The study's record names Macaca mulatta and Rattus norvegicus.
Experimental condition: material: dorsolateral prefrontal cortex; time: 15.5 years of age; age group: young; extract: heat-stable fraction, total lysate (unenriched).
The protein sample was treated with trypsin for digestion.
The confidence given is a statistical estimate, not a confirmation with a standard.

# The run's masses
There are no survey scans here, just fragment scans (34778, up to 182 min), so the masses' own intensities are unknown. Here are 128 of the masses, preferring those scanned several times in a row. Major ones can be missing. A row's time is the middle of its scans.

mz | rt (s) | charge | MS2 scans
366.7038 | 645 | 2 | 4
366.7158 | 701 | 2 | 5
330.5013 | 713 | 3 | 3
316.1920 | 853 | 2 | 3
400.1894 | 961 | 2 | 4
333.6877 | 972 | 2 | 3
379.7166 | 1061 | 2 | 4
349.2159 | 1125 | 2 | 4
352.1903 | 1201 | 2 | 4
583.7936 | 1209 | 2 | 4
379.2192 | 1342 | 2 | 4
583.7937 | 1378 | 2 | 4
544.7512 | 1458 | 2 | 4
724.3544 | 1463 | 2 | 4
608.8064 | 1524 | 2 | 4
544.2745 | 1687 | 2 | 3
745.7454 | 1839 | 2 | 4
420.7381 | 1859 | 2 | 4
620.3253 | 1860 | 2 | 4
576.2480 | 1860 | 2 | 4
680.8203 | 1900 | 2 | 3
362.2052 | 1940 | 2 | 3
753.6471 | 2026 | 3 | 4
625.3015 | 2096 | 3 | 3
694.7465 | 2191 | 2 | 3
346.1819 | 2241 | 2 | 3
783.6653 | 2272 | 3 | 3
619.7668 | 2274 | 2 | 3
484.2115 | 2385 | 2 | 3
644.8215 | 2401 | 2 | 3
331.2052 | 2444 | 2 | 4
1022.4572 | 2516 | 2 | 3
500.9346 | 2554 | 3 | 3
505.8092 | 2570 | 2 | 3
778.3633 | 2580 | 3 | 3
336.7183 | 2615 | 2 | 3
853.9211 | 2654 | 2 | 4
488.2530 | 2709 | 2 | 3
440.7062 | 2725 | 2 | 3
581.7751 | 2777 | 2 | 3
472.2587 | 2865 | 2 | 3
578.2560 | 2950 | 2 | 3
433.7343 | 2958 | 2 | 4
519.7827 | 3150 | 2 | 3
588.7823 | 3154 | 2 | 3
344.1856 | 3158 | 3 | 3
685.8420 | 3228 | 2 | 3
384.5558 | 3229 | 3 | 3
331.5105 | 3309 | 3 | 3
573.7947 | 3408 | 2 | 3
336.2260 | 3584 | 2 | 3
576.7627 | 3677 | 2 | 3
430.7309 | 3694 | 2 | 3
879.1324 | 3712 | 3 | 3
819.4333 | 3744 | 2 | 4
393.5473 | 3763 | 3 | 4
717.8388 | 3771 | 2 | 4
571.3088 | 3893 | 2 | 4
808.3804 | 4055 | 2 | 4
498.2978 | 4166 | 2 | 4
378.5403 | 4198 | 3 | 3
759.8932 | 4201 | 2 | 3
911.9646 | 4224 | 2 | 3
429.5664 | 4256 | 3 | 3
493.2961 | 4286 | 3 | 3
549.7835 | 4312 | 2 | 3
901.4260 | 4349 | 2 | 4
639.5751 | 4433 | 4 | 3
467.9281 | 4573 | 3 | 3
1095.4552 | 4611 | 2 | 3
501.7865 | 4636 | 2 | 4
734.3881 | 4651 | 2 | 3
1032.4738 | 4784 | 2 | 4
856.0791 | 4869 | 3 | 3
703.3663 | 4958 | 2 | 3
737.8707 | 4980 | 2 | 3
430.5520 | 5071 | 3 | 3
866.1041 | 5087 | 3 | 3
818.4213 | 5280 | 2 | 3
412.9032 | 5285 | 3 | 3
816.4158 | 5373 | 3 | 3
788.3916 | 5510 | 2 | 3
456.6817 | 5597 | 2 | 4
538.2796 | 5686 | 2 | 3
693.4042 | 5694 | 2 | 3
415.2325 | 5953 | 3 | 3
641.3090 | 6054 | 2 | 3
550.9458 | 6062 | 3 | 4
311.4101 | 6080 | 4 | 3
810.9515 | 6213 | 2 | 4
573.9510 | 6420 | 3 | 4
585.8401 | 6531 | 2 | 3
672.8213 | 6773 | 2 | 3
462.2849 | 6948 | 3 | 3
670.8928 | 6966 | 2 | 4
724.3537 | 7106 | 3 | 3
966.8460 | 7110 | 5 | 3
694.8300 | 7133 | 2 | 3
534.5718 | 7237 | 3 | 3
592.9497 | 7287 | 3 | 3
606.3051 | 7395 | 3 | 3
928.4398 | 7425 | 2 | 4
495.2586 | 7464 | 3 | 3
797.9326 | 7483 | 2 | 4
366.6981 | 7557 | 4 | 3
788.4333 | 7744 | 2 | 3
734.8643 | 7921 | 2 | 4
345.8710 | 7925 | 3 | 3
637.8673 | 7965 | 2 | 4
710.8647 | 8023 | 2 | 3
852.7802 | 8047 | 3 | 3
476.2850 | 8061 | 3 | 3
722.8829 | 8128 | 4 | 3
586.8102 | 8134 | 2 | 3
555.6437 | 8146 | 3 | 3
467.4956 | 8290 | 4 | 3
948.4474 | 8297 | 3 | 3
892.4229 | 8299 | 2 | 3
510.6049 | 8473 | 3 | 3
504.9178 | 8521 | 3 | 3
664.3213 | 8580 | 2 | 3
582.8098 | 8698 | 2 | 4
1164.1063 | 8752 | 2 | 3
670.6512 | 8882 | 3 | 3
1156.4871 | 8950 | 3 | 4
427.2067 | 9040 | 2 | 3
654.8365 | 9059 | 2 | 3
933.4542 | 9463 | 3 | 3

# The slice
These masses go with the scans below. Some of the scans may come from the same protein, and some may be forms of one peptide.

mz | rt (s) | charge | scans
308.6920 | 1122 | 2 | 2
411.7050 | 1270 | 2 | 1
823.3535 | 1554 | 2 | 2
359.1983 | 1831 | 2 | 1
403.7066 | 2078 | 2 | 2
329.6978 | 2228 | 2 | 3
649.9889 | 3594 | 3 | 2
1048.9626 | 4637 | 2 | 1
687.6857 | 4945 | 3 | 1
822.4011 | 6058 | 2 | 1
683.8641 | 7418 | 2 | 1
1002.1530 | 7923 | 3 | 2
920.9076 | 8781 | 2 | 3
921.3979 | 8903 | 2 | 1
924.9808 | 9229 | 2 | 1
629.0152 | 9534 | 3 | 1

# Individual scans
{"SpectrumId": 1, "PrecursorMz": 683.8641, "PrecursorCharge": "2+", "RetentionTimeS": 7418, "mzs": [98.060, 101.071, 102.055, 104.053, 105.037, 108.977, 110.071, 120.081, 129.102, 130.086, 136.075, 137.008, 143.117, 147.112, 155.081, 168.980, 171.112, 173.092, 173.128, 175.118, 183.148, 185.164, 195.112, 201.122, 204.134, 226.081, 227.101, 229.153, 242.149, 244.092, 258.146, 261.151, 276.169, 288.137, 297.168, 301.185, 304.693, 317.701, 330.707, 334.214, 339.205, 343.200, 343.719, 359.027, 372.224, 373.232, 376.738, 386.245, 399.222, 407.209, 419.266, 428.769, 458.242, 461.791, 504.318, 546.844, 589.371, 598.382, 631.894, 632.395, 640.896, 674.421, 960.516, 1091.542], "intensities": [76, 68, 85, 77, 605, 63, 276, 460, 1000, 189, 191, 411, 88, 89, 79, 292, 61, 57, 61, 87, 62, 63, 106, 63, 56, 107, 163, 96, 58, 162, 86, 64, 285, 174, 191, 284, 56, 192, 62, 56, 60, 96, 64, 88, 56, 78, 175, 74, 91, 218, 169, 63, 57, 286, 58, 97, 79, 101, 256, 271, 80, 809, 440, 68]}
Potential peptides:
1. FKMPSFGLSAPGK, probability 99%
From: AHNAK nucleoprotein 2 (AHNAK2, A0A5F7ZVU6)
Peak identities: 104.053 imm(M), 120.081 imm(F), 129.102 y1-H2O+, 130.086 y1-NH3+, 147.112 y1+, 204.134 y2+, 276.169 b2+, 301.185 y3+, 372.224 y4+, 407.209 b3+, 960.516 y10+, 1091.542 y11+

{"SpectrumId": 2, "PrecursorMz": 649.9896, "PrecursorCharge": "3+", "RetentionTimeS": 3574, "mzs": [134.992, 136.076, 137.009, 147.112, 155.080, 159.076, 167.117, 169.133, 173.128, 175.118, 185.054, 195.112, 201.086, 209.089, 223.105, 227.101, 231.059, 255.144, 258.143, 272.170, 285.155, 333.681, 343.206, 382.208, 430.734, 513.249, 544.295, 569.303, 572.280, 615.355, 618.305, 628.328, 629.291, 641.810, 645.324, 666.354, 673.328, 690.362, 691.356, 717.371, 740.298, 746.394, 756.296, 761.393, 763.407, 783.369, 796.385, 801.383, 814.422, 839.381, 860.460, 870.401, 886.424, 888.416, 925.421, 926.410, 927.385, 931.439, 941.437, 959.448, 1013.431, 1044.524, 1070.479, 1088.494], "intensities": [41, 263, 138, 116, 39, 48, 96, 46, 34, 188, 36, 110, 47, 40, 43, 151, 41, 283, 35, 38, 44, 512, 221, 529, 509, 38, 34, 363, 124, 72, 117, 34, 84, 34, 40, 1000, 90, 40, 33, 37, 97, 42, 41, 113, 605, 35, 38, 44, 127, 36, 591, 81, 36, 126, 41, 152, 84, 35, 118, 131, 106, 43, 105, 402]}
Potential peptides:
1. YSALHTQSAEPPPPEPAR, probability 98%
From: CD99 antigen-like protein 2 (CD99L2, F6TXJ6)
Peak identities: 136.076 imm(Y), 159.076 internal-SA, 167.117 internal-PP-CO, 175.118 y1+, 195.112 internal-PP, 201.086 internal-AE, 209.089 internal-EP-H2O, 223.105 a2+, 227.101 internal-EP, 285.155 y5++, 333.681 y6++, 343.206 y3+, 382.208 y7++, 430.734 y8++, 569.303 y5+, 572.280 b5+, 641.810 b12++, 666.354 y6+, 673.328 b6+, 763.407 y7+, 783.369 b7-H2O+, 801.383 b7+, 860.460 y8+, 870.401 b8-H2O+, 888.416 b8+, 941.437 b9-H2O+, 959.448 b9+, 1070.479 b10-H2O+, 1088.494 b10+

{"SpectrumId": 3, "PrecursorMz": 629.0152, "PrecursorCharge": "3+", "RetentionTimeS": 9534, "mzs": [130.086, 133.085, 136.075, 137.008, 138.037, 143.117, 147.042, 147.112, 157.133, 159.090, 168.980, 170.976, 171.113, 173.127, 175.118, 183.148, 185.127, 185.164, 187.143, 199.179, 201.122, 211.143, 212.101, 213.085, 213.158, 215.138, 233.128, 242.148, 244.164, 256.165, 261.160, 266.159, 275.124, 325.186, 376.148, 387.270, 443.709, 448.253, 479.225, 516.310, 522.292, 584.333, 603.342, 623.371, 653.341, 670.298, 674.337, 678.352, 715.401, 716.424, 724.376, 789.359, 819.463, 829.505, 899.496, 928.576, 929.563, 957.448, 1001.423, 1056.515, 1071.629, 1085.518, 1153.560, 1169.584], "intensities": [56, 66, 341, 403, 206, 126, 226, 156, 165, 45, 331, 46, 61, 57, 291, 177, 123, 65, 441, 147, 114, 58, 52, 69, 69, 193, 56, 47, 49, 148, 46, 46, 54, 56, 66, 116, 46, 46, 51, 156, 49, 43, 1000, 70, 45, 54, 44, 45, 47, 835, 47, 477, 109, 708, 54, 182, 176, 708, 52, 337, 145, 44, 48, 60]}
Potential peptides:
1. SSLKEEDPAVLISEVLR, probability 99%
From: Mitochondrial fission regulator (EGK_00400, G7MHQ0)
Peak identities: 143.117 internal-AV-CO, 171.113 internal-AV, 173.127 internal-SL-CO, 175.118 y1+, 185.164 internal-VL-CO, 201.122 internal-SL, 213.085 internal-DP, 213.158 internal-VL, 387.270 y3+, 443.709 b8++, 479.225 b9++, 516.310 y4+, 603.342 y5+, 674.337 b6+, 716.424 y6+, 789.359 b7+, 829.505 y7+, 899.496 y16++, 928.576 y8+, 957.448 b9+, 1056.515 b10+

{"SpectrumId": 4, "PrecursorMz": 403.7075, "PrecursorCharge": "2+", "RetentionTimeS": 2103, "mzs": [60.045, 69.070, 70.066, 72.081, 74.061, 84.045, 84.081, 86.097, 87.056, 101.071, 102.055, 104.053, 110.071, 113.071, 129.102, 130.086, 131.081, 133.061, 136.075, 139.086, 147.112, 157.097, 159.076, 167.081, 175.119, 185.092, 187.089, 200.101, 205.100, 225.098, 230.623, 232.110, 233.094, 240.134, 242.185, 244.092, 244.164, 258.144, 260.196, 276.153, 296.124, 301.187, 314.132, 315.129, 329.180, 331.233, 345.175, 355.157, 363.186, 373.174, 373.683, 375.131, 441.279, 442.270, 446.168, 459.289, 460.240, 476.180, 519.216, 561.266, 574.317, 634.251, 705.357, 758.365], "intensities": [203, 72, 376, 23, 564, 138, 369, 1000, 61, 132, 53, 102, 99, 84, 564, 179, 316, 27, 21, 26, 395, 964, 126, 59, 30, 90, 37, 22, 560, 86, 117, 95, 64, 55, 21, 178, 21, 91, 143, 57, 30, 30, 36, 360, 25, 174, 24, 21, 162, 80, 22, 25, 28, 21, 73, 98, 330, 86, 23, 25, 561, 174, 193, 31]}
Potential peptides:
1. TMDQALK, probability 99%
From: Tropomyosin 2 (TPM2, F7GSX6)
Peak identities: 74.061 a1+, 84.045 imm(Q-NH3), 84.081 imm(K-NH3), 86.097 imm(L/I), 101.071 imm(Q), 104.053 imm(M), 129.102 y1-H2O+, 130.086 y1-NH3+, 147.112 y1+, 200.101 internal-QA, 205.100 a2+, 233.094 b2+, 242.185 y2-H2O+, 244.092 internal-DQ, 260.196 y2+, 315.129 internal-DQA, 331.233 y3+, 375.131 internal-MDQ, 441.279 y4-H2O+, 446.168 internal-MDQA, 459.289 y4+, 476.180 b4+, 574.317 y5+, 705.357 y6+

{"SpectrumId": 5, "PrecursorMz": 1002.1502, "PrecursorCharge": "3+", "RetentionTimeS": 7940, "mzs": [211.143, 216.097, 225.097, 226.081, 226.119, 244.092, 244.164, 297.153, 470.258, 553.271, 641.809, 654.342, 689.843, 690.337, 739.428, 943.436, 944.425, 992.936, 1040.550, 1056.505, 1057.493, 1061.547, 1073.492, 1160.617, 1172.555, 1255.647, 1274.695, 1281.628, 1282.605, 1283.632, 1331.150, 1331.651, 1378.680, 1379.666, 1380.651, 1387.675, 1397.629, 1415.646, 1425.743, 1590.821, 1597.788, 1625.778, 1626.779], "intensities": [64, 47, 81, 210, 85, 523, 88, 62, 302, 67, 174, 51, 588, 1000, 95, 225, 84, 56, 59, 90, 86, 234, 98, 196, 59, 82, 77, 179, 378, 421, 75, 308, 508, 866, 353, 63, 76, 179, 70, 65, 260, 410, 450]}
Potential peptides:
1. ENVPENSRPATGYPLPPQ(deam)IFNESQYR, probability 75%
2. ENVPENSRPATGYPLPPQIFN(deam)ESQYR, probability 5%
Positional isomers that this scan does not fully resolve.
From: SH3 domain-binding glutamic acid-rich-like protein (SH3BGRL, G7NS79)
Peak identities, assuming the first: 211.143 internal-PL, 216.097 a2+, 226.081 b2-H2O+, 244.092 b2+, 553.271 y4+, 641.809 y10++, 690.337 y11++, 943.436 y7+, 1056.505 y8+, 1282.605 y10+, 1331.651 y23++, 1379.666 y11+, 1397.629 b13-H2O+, 1415.646 b13+, 1597.788 a15+, 1625.778 b15+, 1626.779 b15+ iso1

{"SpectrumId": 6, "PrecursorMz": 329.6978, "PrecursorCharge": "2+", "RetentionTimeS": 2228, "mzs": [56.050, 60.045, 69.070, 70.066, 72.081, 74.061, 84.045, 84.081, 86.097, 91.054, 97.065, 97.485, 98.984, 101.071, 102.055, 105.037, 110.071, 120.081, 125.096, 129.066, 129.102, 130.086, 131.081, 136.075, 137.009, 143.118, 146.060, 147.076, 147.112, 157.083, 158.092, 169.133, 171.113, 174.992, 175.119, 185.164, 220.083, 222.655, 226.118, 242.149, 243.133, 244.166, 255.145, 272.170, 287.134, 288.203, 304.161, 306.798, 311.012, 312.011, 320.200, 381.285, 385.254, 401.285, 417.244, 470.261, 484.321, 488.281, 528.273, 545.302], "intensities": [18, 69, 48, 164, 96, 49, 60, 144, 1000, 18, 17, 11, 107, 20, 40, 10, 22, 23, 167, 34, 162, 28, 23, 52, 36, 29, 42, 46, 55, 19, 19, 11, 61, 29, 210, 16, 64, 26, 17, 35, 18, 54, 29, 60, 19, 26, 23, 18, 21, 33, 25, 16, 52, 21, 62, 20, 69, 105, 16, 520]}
Potential peptides:
1. VAAVNGK, probability 60%
Peak identities: 72.081 imm(V), 84.081 imm(K-NH3), 129.102 y1-H2O+, 130.086 y1-NH3+, 143.118 a2+, 147.112 y1+, 171.113 b2+, 242.149 b3+, 417.244 y4+, 488.281 y5+

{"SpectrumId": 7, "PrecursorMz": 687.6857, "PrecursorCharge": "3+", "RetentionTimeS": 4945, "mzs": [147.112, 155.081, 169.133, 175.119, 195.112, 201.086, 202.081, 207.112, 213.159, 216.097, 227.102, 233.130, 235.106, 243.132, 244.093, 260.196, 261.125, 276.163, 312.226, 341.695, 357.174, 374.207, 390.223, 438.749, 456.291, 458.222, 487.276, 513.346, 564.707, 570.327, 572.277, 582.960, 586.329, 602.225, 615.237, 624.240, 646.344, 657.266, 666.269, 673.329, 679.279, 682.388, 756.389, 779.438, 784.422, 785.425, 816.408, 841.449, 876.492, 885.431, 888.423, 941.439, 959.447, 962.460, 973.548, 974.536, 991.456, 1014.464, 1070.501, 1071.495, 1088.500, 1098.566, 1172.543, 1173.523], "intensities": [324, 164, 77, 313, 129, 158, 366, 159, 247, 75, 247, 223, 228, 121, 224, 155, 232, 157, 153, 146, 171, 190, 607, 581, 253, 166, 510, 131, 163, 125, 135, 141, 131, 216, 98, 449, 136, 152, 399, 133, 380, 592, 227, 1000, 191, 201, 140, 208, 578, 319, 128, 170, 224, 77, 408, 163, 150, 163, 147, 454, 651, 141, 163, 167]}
Against scan 2, this peptide measures about 113.09 Da heavier. Recurring here: that scan's b5+, b6+, b8+, b9+ and b10+. Shifted by that mass, divided by the ion's charge: scan 2's y3+ to 456.291 (y4+ here), y5+ to 682.388 (y6+ here), y5++ to 341.695 (y6++ here), y6+ to 779.438 (y7+ here), y6++ to 390.223 (y7++ here).
Potential peptides:
1. YSALHTQSAEPPPPEPARI, probability 98%
From: CD99 antigen-like protein 2 (CD99L2, F6TXJ6)
Peak identities: 195.112 internal-PP, 201.086 internal-AE, 216.097 internal-QS, 227.102 internal-EP, 341.695 y6++, 390.223 y7++, 438.749 y8++, 456.291 y4+, 487.276 y9++, 572.277 b5+, 673.329 b6+, 682.388 y6+, 779.438 y7+, 876.492 y8+, 888.423 b8+, 941.439 b9-H2O+, 959.447 b9+, 973.548 y9+, 1088.500 b10+

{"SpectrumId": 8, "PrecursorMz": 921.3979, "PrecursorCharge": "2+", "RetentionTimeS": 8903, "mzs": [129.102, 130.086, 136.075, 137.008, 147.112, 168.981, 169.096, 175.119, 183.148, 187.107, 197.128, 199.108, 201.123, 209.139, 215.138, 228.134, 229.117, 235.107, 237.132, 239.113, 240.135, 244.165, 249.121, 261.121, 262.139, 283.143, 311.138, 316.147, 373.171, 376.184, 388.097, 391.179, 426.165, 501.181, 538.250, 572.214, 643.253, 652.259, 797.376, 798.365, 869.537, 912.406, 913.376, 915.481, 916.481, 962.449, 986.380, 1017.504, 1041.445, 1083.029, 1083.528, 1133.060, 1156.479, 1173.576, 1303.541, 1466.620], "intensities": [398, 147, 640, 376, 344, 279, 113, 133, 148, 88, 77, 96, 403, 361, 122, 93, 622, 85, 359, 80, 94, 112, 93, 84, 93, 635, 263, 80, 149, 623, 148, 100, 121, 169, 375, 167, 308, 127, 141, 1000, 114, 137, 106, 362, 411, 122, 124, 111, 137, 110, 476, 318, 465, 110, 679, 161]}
Potential peptides:
1. IDFYFDENPYFEN(deam)K, probability 99%
From: Protein SET (Set, Q63945, Rattus norvegicus)
Peak identities: 129.102 y1-H2O+, 130.086 y1-NH3+, 136.075 imm(Y), 147.112 y1+, 201.123 a2+, 229.117 b2+, 261.121 internal-PY, 262.139 y2+, 283.143 internal-FY-CO, 311.138 internal-FY, 373.171 y3-H2O+, 376.184 b3+, 391.179 y3+, 426.165 internal-DFY, 538.250 y4+, 652.259 internal-PYFEN(deam), 798.365 y6+, 912.406 y7+, 1041.445 y8+, 1156.479 y9+, 1303.541 y10+, 1466.620 y11+

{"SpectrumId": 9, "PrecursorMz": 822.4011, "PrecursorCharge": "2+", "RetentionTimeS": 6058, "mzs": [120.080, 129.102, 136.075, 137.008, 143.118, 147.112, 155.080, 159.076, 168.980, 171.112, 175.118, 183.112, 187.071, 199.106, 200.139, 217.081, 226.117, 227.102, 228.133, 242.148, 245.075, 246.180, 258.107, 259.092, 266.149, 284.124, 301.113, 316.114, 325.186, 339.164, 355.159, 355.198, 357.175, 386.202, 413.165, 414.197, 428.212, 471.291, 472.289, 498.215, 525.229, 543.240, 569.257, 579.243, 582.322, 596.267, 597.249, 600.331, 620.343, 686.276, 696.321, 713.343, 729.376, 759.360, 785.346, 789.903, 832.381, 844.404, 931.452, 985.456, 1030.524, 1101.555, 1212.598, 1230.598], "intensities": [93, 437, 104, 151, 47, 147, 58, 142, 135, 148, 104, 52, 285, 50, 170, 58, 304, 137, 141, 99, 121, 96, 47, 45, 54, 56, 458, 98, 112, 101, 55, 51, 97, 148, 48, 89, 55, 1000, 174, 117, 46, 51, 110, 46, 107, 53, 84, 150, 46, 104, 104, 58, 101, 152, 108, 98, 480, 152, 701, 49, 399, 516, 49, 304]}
Potential peptides:
1. GENLEAVVCEEPQVK, probability 99%
From: CD99 antigen-like protein 2 (CD99L2, F6TXJ6)
Peak identities: 129.102 y1-H2O+, 143.118 internal-AV-CO, 147.112 y1+, 159.076 a2+, 171.112 internal-AV, 187.071 b2+, 199.106 internal-EP-CO, 200.139 internal-NL-CO, 226.117 internal-PQ, 227.102 internal-EP, 228.133 internal-NL, 246.180 y2+, 259.092 internal-EE, 301.113 b3+, 325.186 internal-PQV, 339.164 internal-ENL-H2O, 355.159 internal-EPQ, 357.175 internal-ENL, 386.202 a4+, 414.197 b4+, 428.212 internal-NLEA, 471.291 y4+, 525.229 b5-H2O+, 543.240 b5+, 582.322 y5-H2O+, 596.267 b6-H2O+, 597.249 b6-NH3+, 600.331 y5+, 696.321 b7-NH3+, 713.343 b7+, 729.376 y6+, 832.381 y7+, 931.452 y8+, 1030.524 y9+, 1101.555 y10+, 1212.598 y11-H2O+, 1230.598 y11+

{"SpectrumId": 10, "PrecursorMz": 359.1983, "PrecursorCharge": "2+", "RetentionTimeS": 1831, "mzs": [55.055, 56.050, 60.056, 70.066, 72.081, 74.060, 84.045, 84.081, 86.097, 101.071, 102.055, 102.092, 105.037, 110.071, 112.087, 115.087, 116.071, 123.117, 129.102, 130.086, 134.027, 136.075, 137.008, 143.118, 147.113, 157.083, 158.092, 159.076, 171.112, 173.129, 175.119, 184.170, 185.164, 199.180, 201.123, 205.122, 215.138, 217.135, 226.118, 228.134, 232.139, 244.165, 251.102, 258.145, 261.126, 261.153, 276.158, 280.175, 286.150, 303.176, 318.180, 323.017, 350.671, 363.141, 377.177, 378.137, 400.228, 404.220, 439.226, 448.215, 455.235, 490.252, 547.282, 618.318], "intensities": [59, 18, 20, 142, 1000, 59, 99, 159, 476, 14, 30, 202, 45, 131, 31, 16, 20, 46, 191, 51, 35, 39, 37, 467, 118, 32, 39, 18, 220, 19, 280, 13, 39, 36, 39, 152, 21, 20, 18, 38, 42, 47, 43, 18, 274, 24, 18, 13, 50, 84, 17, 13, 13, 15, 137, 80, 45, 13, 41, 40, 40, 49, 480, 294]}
Potential peptides:
1. VAGISDR, probability 55%
From: Tenascin-R (TNR, F6QQZ0), if the peptide is right
Peak identities: 72.081 imm(V), 86.097 imm(L/I), 112.087 imm(R-NH3), 143.118 a2+, 158.092 y1-NH3+, 171.112 b2+, 173.129 internal-IS-CO, 175.119 y1+, 201.123 internal-IS, 228.134 b3+, 258.145 internal-GIS, 377.177 y3+, 547.282 y5+, 618.318 y6+

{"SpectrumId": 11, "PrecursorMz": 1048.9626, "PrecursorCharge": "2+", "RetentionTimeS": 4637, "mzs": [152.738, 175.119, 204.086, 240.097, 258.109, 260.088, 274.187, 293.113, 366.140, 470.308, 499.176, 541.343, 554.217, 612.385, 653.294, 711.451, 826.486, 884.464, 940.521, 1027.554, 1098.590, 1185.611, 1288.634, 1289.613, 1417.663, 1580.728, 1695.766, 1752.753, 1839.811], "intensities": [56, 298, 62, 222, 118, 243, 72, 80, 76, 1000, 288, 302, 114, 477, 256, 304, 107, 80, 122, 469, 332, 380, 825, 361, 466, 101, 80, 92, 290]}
Potential peptides:
1. EQSGDYECSASNDVAAPVVR, probability 99%
From: Neurotrimin (NTM, H9FV42)
Peak identities: 175.119 y1+, 240.097 b2-H2O+, 258.109 b2+, 260.088 internal-SGD, 274.187 y2+, 293.113 internal-YE, 470.308 y4+, 499.176 b5-H2O+, 541.343 y5+, 612.385 y6+, 711.451 y7+, 826.486 y8+, 940.521 y9+, 1027.554 y10+, 1098.590 y11+, 1185.611 y12+, 1288.634 y13+, 1417.663 y14+, 1580.728 y15+, 1695.766 y16+, 1839.811 y18+

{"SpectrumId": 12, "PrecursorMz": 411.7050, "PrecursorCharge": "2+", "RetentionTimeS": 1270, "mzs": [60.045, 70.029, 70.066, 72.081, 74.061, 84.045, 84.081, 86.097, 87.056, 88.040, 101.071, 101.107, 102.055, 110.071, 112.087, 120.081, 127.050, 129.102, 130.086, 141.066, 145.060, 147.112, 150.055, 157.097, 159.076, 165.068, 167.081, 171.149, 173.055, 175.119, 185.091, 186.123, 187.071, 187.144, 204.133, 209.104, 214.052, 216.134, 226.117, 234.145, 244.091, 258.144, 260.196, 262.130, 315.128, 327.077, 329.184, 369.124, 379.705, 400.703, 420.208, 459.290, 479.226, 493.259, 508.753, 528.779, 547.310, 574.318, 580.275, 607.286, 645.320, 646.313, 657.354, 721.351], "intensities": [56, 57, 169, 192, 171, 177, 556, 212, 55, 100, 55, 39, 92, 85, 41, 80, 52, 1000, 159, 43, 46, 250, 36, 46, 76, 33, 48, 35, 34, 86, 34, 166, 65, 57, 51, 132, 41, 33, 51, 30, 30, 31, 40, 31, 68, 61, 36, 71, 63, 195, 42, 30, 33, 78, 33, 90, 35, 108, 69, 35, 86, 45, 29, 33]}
Relative to scan 4, this peptide measures about 16.00 Da heavier. Shared peaks include that scan's y1+, y2+, y4+ and y5+. Moved by the same mass: that scan's y6+ to 721.351.
Potential peptides:
1. TM(ox)DQALK, probability 99%
From: Tropomyosin 2 (TPM2, F7GSX6)
Peak identities: 74.061 a1+, 84.045 imm(Q-NH3), 84.081 imm(K-NH3), 86.097 imm(L/I), 88.040 imm(D), 101.071 imm(Q), 101.107 imm(K), 129.102 y1-H2O+, 130.086 y1-NH3+, 147.112 y1+, 185.091 b2-CH4SO+, 260.196 y2+, 379.705 p-CH4SO++, 459.290 y4+, 574.318 y5+, 657.354 y6-CH4SO+, 721.351 y6+

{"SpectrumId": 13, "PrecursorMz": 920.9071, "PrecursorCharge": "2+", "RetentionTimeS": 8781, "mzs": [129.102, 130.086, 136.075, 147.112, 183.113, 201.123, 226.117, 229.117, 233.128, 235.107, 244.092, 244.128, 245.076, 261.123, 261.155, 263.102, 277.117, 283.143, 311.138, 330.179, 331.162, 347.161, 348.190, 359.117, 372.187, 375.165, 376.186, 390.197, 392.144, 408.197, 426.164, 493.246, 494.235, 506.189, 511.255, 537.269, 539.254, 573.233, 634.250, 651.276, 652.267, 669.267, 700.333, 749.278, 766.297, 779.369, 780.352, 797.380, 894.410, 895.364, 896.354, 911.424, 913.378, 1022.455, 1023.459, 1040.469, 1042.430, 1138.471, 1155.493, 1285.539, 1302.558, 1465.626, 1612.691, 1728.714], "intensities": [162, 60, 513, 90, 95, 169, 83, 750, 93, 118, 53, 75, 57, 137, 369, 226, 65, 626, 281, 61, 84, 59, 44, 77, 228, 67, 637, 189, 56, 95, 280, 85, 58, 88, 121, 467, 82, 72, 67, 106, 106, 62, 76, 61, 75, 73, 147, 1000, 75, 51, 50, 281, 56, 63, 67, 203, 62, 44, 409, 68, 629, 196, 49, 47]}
Compared with scan 8, this peptide measures about 0.98 Da lighter. Recurring here: that scan's b2+, b3+ and y1+. Shifted by that mass: scan 8's y2+ to 261.155, y3+ to 390.197, y4+ to 537.269, y6+ to 797.380, y7+ to 911.424.
Potential peptides:
1. IDFYFDENPYFENK, probability 99%
From: Protein SET (Set, Q63945, Rattus norvegicus)
Peak identities: 129.102 y1-H2O+, 130.086 y1-NH3+, 136.075 imm(Y), 147.112 y1+, 201.123 a2+, 229.117 b2+, 233.128 internal-PY-CO, 235.107 internal-DF-CO, 244.092 internal-EN, 244.128 y2-NH3+, 245.076 internal-DE, 261.123 internal-PY, 261.155 y2+, 263.102 internal-DF, 277.117 internal-FE, 283.143 internal-FY-CO, 311.138 internal-FY, 348.190 a3+, 359.117 internal-DEN, 372.187 y3-H2O+, 375.165 internal-NPY, 376.186 b3+, 390.197 y3+, 392.144 internal-FDE, 426.164 internal-DFY, 506.189 internal-FDEN, 511.255 a4+, 537.269 y4+, 539.254 b4+, 573.233 internal-DFYF, 651.276 internal-PYFEN, 700.333 y5+, 779.369 y6-H2O+, 780.352 y6-NH3+, 797.380 y6+, 911.424 y7+, 1022.455 y8-H2O+, 1023.459 y8-H2O+ iso1, 1040.469 y8+, 1138.471 y9-NH3+, 1155.493 y9+, 1285.539 y10-NH3+, 1302.558 y10+, 1465.626 y11+, 1612.691 y12+

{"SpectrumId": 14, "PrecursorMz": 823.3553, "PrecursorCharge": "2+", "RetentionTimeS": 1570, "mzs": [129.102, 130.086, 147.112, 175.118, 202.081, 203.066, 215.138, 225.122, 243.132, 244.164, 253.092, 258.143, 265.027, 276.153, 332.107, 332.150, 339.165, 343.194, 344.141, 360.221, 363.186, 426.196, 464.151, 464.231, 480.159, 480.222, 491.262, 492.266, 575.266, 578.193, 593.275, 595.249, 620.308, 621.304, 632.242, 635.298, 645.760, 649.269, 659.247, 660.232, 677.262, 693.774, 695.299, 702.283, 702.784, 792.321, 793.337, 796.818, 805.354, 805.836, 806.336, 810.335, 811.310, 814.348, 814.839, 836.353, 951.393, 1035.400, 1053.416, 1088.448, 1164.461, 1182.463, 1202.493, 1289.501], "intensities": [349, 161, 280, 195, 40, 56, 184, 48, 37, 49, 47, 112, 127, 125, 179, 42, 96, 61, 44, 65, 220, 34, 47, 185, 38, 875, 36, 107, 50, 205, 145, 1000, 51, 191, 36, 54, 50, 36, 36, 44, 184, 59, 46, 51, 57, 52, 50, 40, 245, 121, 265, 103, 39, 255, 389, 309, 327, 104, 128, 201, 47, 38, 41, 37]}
Potential peptides:
1. ELNSNHDGADETSEK, probability 90%
From: SET nuclear proto-oncogene (SET, A0A1D5REQ9) (or a close relative)
Peak identities: 129.102 y1-H2O+, 130.086 y1-NH3+, 147.112 y1+, 202.081 internal-NS, 215.138 a2+, 225.122 b2-H2O+, 243.132 b2+, 253.092 internal-HD, 258.143 y2-H2O+, 276.153 y2+, 339.165 b3-H2O+, 363.186 y3+, 426.196 b4-H2O+, 464.231 y4+, 575.266 y5-H2O+, 593.275 y5+, 677.262 b13-NH3++, 693.774 y13-NH3++, 695.299 b6+, 702.283 y13++, 702.784 y13++ iso1, 792.321 b7-H2O+, 810.335 b7+, 814.348 p-H2O++, 814.839 p-NH3++, 836.353 y8+, 951.393 y9+, 1035.400 b10-H2O+, 1053.416 b10+, 1088.448 y10+, 1164.461 b11-H2O+, 1182.463 b11+, 1202.493 y11+, 1289.501 y12+

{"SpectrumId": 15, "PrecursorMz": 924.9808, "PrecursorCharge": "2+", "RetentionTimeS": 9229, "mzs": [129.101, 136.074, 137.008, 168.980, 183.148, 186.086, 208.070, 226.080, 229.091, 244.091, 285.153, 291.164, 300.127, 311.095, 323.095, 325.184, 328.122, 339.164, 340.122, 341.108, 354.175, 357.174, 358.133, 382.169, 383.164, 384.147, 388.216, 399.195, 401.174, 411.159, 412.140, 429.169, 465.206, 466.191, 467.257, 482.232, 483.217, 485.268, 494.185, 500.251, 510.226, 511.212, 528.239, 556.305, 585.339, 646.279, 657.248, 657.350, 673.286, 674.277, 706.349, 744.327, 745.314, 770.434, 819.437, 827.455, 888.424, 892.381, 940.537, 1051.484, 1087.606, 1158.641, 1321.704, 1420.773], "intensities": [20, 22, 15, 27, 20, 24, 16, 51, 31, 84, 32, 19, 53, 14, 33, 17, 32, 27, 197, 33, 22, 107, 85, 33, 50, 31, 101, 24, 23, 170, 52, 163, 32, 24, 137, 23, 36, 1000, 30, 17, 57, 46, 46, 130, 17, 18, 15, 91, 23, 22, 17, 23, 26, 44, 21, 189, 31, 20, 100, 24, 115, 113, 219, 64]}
Potential peptides:
1. ENNAVYAFLGLTAPPGSK, probability 99%
From: SH3 domain-binding glutamic acid-rich-like protein (SH3BGRL, G7NS79)
Peak identities: 129.101 y1-H2O+, 136.074 imm(Y), 186.086 internal-NA, 226.080 b2-H2O+, 229.091 internal-NN, 244.091 b2+, 285.153 internal-NAV, 291.164 y3+, 300.127 internal-NNA, 339.164 internal-PPGS, 340.122 b3-H2O+, 341.108 b3-NH3+, 358.133 b3+, 388.216 y4+, 399.195 internal-NNAV, 401.174 a4+, 411.159 b4-H2O+, 412.140 b4-NH3+, 429.169 b4+, 467.257 y5-H2O+, 485.268 y5+, 510.226 b5-H2O+, 511.212 b5-NH3+, 528.239 b5+, 556.305 y6+, 657.350 y7+, 673.286 b6-H2O+, 674.277 b6-NH3+, 744.327 b7-H2O+, 745.314 b7-NH3+, 770.434 y8+, 827.455 y9+, 892.381 b8-NH3+, 940.537 y10+, 1087.606 y11+, 1158.641 y12+, 1321.704 y13+, 1420.773 y14+

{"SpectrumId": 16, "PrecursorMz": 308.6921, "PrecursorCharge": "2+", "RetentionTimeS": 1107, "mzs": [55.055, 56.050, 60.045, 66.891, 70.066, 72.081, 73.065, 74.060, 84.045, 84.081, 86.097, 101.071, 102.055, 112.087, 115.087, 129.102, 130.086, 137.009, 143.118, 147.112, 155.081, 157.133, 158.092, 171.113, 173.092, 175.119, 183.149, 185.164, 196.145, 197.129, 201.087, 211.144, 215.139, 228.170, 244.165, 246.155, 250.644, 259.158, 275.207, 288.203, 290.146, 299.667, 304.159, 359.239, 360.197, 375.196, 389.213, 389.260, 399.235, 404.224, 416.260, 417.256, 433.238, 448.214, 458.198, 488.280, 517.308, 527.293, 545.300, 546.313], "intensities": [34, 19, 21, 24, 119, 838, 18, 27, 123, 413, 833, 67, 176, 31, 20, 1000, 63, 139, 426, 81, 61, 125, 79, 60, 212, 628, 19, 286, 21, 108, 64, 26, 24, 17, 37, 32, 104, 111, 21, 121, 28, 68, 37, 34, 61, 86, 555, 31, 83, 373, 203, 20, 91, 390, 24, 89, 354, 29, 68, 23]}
Potential peptides:
1. KAAAGAK, probability 85%
From: Monocarboxylate transporter 7 (SLC16A6, A0A5F7ZU25)
Peak identities: 84.081 imm(K-NH3), 129.102 y1-H2O+, 130.086 y1-NH3+, 147.112 y1+, 399.235 b5+, 488.280 y6+

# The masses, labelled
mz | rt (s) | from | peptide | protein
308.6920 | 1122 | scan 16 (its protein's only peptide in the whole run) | KAAAGAK | SLC16A6 (rests on one peptide)
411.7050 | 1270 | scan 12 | TM(ox)DQALK | TPM2
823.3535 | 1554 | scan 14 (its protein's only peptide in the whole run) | ELNSNHDGADETSEK | SET (or a close relative) (rests on one peptide)
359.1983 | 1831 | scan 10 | VAGISDR (uncertain) | TNR, if the peptide is right
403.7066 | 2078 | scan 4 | TMDQALK | TPM2
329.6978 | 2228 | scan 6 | VAAVNGK (uncertain) | -
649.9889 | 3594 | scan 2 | YSALHTQSAEPPPPEPAR | CD99L2
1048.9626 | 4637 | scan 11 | EQSGDYECSASNDVAAPVVR | NTM
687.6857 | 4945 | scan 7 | YSALHTQSAEPPPPEPARI | CD99L2
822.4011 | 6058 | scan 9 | GENLEAVVCEEPQVK | CD99L2
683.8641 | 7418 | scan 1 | FKMPSFGLSAPGK | AHNAK2
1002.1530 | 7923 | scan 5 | ENVPENSRPATGYPLPPQ(deam)IFNESQYR (site uncertain) | SH3BGRL
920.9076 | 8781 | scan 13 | IDFYFDENPYFENK | Set
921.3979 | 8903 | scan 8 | IDFYFDENPYFEN(deam)K | Set
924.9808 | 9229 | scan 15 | ENNAVYAFLGLTAPPGSK | SH3BGRL
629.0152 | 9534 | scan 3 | SSLKEEDPAVLISEVLR | Mitochondrial fission regulator (G7MHQ0)

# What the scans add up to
- Scans 2, 7 and 9: 3 peptides of CD99 antigen-like protein 2 (CD99L2, F6TXJ6). These scans cover residues 234-267 of its 267 residues.
- Scans 5 and 15: 2 peptides of SH3 domain-binding glutamic acid-rich-like protein (SH3BGRL, G7NS79). These scans cover residues 51-76 and 87-104 of its 114 residues.